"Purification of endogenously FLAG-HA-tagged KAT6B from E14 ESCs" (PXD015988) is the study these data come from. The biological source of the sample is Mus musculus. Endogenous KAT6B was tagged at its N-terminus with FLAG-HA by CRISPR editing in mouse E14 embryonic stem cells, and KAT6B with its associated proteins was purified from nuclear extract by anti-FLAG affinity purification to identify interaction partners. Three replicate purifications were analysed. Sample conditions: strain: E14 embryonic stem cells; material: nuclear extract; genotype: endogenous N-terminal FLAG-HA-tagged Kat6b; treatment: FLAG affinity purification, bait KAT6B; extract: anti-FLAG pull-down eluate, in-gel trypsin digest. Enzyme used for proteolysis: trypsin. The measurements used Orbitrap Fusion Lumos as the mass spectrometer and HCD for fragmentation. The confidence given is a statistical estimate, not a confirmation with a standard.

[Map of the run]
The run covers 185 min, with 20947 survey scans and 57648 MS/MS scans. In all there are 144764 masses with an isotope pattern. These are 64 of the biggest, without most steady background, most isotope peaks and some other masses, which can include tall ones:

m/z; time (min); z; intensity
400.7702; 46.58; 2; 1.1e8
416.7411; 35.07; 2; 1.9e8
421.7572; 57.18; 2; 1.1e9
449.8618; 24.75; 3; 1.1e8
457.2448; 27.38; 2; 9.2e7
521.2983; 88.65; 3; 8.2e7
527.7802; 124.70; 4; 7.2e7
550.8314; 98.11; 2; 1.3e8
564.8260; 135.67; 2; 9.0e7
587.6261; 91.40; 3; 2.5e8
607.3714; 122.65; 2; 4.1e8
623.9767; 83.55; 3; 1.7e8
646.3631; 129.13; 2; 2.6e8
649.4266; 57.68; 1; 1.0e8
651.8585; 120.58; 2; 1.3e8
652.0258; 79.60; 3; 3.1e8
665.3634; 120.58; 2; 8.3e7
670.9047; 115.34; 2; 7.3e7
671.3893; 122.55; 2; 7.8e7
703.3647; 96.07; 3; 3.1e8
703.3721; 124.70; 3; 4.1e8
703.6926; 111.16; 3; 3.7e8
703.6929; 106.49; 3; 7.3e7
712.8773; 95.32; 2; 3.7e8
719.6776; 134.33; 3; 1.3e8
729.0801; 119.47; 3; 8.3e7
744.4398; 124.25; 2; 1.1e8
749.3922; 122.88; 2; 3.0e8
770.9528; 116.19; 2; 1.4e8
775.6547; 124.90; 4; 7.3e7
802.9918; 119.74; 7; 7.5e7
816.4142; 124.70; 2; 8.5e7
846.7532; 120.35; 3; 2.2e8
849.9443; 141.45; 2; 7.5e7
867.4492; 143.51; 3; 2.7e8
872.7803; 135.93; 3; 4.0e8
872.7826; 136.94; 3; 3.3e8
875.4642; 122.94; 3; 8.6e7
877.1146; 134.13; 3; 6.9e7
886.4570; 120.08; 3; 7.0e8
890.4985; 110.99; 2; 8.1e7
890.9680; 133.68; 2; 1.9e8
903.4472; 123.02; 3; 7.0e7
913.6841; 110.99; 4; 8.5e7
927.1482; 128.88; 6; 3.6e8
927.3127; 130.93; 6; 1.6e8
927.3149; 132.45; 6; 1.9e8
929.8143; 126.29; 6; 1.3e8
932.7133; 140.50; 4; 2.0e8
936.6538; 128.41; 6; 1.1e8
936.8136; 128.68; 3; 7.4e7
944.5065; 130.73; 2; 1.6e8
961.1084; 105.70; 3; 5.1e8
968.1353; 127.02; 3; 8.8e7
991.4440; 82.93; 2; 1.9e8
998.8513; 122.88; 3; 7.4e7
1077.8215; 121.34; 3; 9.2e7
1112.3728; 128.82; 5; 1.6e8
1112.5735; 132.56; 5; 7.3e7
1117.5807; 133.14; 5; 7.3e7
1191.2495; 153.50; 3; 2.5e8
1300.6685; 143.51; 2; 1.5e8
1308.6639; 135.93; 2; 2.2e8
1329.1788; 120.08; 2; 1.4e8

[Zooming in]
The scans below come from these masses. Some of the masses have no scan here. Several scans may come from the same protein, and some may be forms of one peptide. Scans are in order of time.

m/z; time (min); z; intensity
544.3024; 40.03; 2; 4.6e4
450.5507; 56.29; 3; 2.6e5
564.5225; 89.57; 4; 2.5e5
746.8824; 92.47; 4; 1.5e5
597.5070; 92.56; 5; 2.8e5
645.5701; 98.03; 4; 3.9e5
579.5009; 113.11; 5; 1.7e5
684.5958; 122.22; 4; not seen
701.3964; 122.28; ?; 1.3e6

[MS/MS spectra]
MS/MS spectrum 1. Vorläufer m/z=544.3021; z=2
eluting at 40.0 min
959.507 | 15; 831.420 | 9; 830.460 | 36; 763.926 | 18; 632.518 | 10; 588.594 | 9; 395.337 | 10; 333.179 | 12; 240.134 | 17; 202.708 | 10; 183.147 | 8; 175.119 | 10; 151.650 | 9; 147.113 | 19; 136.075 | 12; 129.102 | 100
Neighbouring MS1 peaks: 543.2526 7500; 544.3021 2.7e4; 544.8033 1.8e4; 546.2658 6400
Interpretation: KEIAAELGEK (probable, 90%)
From: Nucleolar protein 9 (Nop9, Q8BMC4)
Identified fragments:
y(1)	147.113
y(3)	333.179
y(8)	830.460
y(9)	959.507
y(1)-H2O	129.102
b(2)-H2O	240.134

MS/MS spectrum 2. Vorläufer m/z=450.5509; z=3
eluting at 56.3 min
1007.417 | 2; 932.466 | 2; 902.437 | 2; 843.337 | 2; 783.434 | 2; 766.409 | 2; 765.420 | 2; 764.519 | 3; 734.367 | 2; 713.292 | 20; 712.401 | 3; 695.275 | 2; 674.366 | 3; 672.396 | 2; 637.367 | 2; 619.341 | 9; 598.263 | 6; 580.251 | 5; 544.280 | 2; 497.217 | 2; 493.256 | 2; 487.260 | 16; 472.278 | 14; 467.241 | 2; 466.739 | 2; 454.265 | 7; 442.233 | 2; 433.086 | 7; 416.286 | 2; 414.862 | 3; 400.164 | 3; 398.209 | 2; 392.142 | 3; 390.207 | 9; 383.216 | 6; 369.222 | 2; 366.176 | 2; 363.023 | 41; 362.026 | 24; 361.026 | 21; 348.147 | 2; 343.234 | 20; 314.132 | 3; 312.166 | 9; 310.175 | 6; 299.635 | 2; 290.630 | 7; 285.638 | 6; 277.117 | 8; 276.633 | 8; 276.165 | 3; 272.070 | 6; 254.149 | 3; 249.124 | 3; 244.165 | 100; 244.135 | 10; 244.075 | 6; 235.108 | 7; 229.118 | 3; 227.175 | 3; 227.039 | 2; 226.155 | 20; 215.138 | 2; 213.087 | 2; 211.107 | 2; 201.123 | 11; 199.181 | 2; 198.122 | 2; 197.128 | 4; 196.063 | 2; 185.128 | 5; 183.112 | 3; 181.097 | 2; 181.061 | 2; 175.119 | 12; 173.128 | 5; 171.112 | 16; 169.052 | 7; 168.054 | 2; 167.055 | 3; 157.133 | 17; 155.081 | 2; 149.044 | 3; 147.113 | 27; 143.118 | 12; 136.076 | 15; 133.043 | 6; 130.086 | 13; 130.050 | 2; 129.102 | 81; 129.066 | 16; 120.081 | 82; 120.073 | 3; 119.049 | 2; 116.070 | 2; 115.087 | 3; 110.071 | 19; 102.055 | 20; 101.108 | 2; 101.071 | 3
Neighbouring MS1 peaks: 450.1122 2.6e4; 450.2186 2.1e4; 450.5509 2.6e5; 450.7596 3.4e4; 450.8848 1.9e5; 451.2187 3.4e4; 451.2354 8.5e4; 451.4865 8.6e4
Interpretation: EC(+57.02)KPTDFEVPK (secure, 99%)
From: Nucleolar protein 9 (Nop9, Q8BMC4)
Identified fragments:
y(1)	147.113
y(2)	244.165
y(3)	343.234
y(4)	472.278
y(5)	619.341
y(5)++	310.175
y(6)	734.367
y(8)	932.466
y(8)++	466.739
b(8)	1007.417
y(1)-H2O	129.102
y(1)-NH3	130.086
y(2)-H2O	226.155
y(4)-H2O	454.265
b(2)-H2O	272.070
b(3)-H2O	400.164
b(4)-H2O	497.217
b(5)-H2O	598.263
b(5)-H2O++	299.635
b(6)-H2O	713.292
a(1)	102.055
internal-PTD	314.132
internal-DFE	392.142
imm. K	101.108
imm. F	120.081
imm. C(cam)	133.043
y(8)++ isotope	467.241

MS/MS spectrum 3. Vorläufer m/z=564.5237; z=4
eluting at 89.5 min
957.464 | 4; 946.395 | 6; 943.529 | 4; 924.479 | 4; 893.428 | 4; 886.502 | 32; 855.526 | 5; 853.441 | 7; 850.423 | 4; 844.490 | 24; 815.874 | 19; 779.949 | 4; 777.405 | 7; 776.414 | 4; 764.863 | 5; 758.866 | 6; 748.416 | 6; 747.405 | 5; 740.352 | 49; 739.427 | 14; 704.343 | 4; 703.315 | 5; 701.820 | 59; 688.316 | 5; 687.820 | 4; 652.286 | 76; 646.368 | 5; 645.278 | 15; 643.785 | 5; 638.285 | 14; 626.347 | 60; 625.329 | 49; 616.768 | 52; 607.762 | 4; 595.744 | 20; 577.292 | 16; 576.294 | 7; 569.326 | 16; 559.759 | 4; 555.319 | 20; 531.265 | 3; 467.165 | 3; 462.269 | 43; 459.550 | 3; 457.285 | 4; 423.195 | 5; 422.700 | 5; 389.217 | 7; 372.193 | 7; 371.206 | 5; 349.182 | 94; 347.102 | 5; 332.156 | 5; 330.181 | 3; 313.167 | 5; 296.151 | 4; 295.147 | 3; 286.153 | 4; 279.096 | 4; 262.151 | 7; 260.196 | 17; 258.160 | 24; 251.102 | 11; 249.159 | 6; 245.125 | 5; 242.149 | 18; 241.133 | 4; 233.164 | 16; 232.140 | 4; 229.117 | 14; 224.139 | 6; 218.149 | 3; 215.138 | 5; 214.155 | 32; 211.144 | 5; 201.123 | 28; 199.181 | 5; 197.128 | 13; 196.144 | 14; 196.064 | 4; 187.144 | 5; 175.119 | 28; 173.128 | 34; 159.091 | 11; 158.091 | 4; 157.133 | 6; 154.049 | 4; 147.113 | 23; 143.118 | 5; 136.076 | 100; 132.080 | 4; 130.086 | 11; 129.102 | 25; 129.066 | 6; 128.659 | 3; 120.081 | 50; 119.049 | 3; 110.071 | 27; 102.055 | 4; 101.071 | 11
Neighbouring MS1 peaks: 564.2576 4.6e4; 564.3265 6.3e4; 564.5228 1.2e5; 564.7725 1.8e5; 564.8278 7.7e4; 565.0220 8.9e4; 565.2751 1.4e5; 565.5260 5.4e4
Interpretation: LPQHC(+57.02)AHLC(+57.02)DAVIDYLSSR (secure, 99%)
From: Nucleolar protein 9 (Nop9, Q8BMC4)
Identified fragments:
y(1)	175.119
y(2)	262.151
y(3)	349.182
y(4)	462.269
y(5)	625.329
y(5)++	313.167
y(6)	740.352
y(7)	853.441
b(2)	211.144
b(7)++	422.700
b(8)	957.464
b(10)++	616.768
b(11)++	652.286
b(12)++	701.820
b(14)++	815.874
y(1)-NH3	158.091
y(2)-NH3	245.125
y(3)-NH3	332.156
b(10)-H2O++	607.762
internal-LS-CO	173.128
internal-LS	201.123
internal-ID	229.117
internal-DY-CO	251.102
internal-DY	279.096
internal-C(+57.02)DA	347.102
imm. Q	101.071
imm. H	110.071
imm. Y	136.076

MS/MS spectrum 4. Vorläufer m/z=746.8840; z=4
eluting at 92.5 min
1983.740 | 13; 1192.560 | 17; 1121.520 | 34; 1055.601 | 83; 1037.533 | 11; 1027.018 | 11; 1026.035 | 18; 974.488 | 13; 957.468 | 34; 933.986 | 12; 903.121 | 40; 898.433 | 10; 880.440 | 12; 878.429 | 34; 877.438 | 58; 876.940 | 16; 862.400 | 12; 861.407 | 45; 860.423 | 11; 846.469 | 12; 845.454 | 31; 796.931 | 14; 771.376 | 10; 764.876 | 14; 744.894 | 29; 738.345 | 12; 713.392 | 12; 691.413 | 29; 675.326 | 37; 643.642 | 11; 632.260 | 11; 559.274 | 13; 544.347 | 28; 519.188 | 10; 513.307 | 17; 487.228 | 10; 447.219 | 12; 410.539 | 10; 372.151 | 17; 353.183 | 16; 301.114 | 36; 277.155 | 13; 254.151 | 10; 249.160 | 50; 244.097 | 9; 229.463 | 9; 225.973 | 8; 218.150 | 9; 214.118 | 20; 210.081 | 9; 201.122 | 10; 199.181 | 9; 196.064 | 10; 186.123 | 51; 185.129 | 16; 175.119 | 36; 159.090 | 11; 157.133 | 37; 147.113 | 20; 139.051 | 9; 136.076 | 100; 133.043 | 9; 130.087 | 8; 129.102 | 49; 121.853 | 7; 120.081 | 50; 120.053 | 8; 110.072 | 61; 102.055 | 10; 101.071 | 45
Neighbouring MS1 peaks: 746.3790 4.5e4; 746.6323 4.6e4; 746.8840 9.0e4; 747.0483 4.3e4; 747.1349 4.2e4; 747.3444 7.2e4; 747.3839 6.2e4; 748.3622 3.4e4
Interpretation: LYKDHFQGQLC(+57.02)SLAEHPIANFPLQR with an M+2 precursor (probable, 90%)
From: Nucleolar protein 9 (Nop9, Q8BMC4)
Identified fragments:
y(1)	175.119
y(4)	513.307
y(7)	845.454
y(9)	1055.601
y(14)++	796.931
y(15)++	876.940
y(18)++	1026.035
b(2)	277.155
b(9)++	559.274
y(13)-NH3++	744.894
a(2)	249.160
imm. Q	101.071
imm. E	102.055
imm. H	110.072
imm. F	120.081
imm. C(cam)	133.043
imm. Y	136.076
y(15)++ isotope	877.438

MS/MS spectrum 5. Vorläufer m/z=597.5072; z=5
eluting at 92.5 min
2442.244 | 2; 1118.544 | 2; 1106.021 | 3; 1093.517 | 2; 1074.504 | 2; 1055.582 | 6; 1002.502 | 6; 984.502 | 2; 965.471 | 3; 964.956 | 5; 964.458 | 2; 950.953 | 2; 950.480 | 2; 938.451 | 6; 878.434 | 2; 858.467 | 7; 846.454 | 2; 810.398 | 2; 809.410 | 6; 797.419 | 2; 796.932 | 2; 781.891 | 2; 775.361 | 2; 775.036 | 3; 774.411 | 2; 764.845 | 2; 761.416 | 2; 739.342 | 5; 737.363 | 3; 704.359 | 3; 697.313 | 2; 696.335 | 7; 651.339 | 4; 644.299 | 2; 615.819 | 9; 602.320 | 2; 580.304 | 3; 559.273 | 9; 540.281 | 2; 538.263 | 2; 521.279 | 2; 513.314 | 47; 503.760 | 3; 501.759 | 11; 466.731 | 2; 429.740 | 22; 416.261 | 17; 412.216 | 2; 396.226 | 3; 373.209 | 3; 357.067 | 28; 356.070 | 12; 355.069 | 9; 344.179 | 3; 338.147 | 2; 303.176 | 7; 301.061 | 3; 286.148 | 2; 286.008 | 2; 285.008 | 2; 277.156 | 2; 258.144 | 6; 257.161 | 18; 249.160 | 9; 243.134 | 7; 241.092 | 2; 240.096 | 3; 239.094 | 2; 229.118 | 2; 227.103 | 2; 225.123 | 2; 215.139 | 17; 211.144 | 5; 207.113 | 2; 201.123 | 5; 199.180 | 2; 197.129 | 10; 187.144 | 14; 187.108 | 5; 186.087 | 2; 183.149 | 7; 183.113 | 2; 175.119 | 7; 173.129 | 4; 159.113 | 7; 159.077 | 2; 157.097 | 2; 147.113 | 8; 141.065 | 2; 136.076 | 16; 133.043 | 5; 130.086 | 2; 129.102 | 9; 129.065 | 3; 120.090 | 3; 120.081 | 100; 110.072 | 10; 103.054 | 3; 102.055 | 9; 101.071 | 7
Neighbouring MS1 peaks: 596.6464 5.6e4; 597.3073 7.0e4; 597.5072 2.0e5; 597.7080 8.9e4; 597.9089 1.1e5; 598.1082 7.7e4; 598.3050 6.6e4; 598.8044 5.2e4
Interpretation: LYKDHFQGQLC(+57.02)SLAEHPIANFPLQR with an M+1 precursor (secure, 99%)
From: Nucleolar protein 9 (Nop9, Q8BMC4)
Identified fragments:
y(1)	175.119
y(2)	303.176
y(3)	416.261
y(4)	513.314
y(4)++	257.161
y(6)	774.411
y(9)	1055.582
y(14)++	796.932
b(2)	277.156
b(7)++	466.731
b(9)++	559.273
b(10)++	615.819
b(12)++	739.342
b(16)++	964.458
b(20)+++	775.036
y(2)-NH3	286.148
a(2)	249.160
internal-SL-CO	173.129
internal-SL-H2O	183.113
internal-PI-CO	183.149
internal-QG	186.087
internal-SL	201.123
internal-PI	211.144
internal-AEH	338.147
internal-PIAN	396.226
imm. Q	101.071
imm. E	102.055
imm. H	110.072
imm. F	120.081
imm. C(cam)	133.043
imm. Y	136.076
b(16)++ isotope	964.956

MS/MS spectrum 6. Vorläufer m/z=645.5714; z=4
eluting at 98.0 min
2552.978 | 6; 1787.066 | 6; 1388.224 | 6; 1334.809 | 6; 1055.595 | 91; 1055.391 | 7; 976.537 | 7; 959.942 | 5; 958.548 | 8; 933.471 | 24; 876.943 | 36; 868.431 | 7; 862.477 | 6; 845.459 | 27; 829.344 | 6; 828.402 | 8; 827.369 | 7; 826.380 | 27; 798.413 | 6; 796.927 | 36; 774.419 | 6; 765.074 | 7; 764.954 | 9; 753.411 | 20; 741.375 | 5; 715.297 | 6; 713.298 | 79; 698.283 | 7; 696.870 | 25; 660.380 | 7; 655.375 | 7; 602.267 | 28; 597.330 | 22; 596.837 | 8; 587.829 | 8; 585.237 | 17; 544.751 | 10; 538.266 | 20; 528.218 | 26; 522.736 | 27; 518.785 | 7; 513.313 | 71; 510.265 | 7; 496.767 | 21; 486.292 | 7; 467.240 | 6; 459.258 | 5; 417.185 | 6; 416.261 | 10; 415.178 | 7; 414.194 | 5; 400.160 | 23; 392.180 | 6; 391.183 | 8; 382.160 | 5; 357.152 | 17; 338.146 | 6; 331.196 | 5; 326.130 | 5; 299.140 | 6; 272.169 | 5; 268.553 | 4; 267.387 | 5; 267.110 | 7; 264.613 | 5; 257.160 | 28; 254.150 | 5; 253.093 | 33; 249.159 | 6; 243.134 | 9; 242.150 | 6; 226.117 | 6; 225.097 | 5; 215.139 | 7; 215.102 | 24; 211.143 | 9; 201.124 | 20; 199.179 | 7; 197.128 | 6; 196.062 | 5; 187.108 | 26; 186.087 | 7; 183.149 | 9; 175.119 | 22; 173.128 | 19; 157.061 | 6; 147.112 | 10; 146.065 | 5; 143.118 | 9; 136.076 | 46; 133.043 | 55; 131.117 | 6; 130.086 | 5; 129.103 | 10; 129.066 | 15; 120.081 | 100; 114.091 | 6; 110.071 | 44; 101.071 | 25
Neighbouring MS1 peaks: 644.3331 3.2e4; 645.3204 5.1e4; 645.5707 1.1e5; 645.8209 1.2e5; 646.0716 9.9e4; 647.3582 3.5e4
Interpretation: DHFQGQLC(+57.02)SLAEHPIANFPLQR with an M+1 precursor (secure, 99%)
From: Nucleolar protein 9 (Nop9, Q8BMC4)
Identified fragments:
y(1)	175.119
y(3)	416.261
y(4)	513.313
y(4)++	257.160
y(5)	660.380
y(6)	774.419
y(7)	845.459
y(8)	958.548
y(9)	1055.595
y(10)++	596.837
y(12)++	696.870
y(13)++	753.411
y(14)++	796.927
y(15)++	876.943
b(2)	253.093
b(3)	400.160
b(4)	528.218
b(4)++	264.613
b(5)	585.237
b(6)	713.298
b(6)++	357.152
b(7)	826.380
b(17)++	959.942
y(15)-NH3++	868.431
a(2)	225.097
internal-SL-CO	173.128
internal-PI-CO	183.149
internal-QG	186.087
internal-SL	201.124
internal-PI	211.143
internal-QL	242.150
internal-EH	267.110
internal-AEH	338.146
imm. Q	101.071
imm. H	110.071
imm. F	120.081
imm. C(cam)	133.043

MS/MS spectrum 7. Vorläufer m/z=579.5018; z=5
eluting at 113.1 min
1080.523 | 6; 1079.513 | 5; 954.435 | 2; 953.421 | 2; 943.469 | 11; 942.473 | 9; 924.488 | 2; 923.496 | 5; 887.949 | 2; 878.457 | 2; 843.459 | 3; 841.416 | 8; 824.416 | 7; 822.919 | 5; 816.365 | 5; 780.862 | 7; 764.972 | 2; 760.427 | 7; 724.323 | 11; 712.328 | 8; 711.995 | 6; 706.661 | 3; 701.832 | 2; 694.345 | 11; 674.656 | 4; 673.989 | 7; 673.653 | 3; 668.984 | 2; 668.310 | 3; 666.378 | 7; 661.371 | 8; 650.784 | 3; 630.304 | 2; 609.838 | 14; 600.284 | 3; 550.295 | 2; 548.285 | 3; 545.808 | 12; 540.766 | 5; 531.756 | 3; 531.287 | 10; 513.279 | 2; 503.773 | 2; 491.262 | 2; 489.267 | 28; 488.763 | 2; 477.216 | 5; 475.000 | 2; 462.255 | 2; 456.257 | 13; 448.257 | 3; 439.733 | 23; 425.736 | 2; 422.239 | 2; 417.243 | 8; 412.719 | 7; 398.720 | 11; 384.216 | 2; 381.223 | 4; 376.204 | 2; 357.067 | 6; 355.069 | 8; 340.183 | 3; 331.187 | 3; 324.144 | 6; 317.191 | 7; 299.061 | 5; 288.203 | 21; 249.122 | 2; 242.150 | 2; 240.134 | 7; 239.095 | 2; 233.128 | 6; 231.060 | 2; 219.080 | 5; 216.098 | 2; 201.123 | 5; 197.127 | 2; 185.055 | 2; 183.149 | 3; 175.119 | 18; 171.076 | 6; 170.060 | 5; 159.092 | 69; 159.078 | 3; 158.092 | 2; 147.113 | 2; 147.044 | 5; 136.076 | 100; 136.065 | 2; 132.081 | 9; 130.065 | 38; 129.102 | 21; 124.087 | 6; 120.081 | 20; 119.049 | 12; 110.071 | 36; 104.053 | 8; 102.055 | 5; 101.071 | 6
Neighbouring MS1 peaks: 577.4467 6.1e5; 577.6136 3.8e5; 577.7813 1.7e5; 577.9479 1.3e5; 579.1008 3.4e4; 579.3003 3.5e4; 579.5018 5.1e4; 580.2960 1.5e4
Interpretation: RVGTHQAQVLQLLFEAFHC(+57.02)AEPPSR with an M+2 precursor (secure, 99%)
From: Nucleolar protein 9 (Nop9, Q8BMC4)
Identified fragments:
y(1)	175.119
y(4)	456.257
y(7)	816.365
y(8)	953.421
y(8)++	477.216
y(11)++	650.784
y(12)++	724.323
y(13)++	780.862
b(6)++	340.183
b(8)	878.457
b(8)++	439.733
b(9)++	489.267
b(10)++	545.808
b(11)++	609.838
b(12)++	666.378
y(1)-NH3	158.092
b(2)-NH3++	120.081
imm. Q	101.071
imm. E	102.055
imm. H	110.071

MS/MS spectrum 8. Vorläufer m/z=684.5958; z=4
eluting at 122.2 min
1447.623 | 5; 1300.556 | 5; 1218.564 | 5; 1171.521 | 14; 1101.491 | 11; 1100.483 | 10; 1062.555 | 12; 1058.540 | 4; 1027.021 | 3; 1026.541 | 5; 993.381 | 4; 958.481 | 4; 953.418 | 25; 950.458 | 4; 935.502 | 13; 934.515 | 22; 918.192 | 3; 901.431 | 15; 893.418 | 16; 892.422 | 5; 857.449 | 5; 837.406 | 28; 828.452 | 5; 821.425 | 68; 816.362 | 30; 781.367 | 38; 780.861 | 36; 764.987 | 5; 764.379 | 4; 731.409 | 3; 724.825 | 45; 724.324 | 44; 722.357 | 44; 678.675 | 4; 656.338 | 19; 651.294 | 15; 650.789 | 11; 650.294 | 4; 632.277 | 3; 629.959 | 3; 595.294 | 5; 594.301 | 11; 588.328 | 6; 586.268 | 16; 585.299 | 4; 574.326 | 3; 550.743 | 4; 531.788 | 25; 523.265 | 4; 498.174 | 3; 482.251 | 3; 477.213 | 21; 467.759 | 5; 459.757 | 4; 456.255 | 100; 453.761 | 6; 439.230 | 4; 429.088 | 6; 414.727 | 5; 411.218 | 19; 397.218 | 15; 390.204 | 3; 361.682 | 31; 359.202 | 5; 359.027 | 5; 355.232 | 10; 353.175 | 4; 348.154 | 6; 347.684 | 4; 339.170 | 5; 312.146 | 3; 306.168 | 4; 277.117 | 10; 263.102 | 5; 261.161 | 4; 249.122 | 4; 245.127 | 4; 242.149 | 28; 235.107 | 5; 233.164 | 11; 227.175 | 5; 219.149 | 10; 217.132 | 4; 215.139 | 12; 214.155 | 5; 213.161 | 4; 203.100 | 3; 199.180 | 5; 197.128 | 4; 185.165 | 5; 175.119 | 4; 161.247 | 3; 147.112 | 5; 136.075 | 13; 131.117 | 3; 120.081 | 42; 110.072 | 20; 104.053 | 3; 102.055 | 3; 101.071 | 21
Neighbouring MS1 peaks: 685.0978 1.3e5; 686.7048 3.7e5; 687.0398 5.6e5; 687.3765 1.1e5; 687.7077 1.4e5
Interpretation: VGTHQAQVLQLLFEAFHC(+57.02)AEPPSR (secure, 99%)
From: Nucleolar protein 9 (Nop9, Q8BMC4)
Identified fragments:
y(1)	175.119
y(3)	359.202
y(4)	456.255
y(5)	585.299
y(6)	656.338
y(7)	816.362
y(8)	953.418
y(8)++	477.213
y(9)	1100.483
y(9)++	550.743
y(10)	1171.521
y(10)++	586.268
y(11)	1300.556
y(11)++	650.789
y(12)	1447.623
y(12)++	724.324
y(13)++	780.861
y(14)++	837.406
y(15)++	901.431
b(5)	523.265
b(6)	594.301
b(7)	722.357
b(7)++	361.682
b(8)	821.425
b(8)++	411.218
b(9)	934.515
b(9)++	467.759
b(10)	1062.555
b(10)++	531.788
b(11)++	588.328
y(2)-NH3	245.127
y(4)-NH3	439.230
y(15)-H2O++	892.422
b(7)-NH3++	353.175
internal-VL-CO	185.165
internal-LL-CO	199.180
internal-VL	213.161
internal-LQ-CO	214.155
internal-LL	227.175
internal-LF-CO	233.164
internal-LQ	242.149
internal-FE-CO	249.122
internal-LF	261.161
internal-FE	277.117
internal-FEA	348.154
internal-LQL	355.232
internal-LFE	390.204
internal-HC(+57.02)AE	498.174
imm. Q	101.071
imm. E	102.055
imm. H	110.072
imm. F	120.081
y(11)++ isotope	651.294
y(12)++ isotope	724.825
y(13)++ isotope	781.367
y(9) isotope	1101.491

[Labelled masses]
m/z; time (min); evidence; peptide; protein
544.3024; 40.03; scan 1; KEIAAELGEK; Nop9
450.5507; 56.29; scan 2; EC(+57.02)KPTDFEVPK; Nop9
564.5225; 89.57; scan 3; LPQHC(+57.02)AHLC(+57.02)DAVIDYLSSR; Nop9
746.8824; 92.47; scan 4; LYKDHFQGQLC(+57.02)SLAEHPIANFPLQR with an M+2 precursor; Nop9
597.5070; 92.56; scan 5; LYKDHFQGQLC(+57.02)SLAEHPIANFPLQR with an M+1 precursor; Nop9
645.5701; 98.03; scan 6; DHFQGQLC(+57.02)SLAEHPIANFPLQR with an M+1 precursor; Nop9
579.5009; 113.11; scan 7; RVGTHQAQVLQLLFEAFHC(+57.02)AEPPSR with an M+2 precursor; Nop9
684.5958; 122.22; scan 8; VGTHQAQVLQLLFEAFHC(+57.02)AEPPSR; Nop9
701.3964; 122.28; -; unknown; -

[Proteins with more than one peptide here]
- Scans 1, 2, 3, 4, 5, 6, 7 and 8: 7 peptides of Nucleolar protein 9 (Nop9, Q8BMC4). These scans cover residues 241-251, 292-310, 347-371, 414-438 and 578-587 of its 636 residues.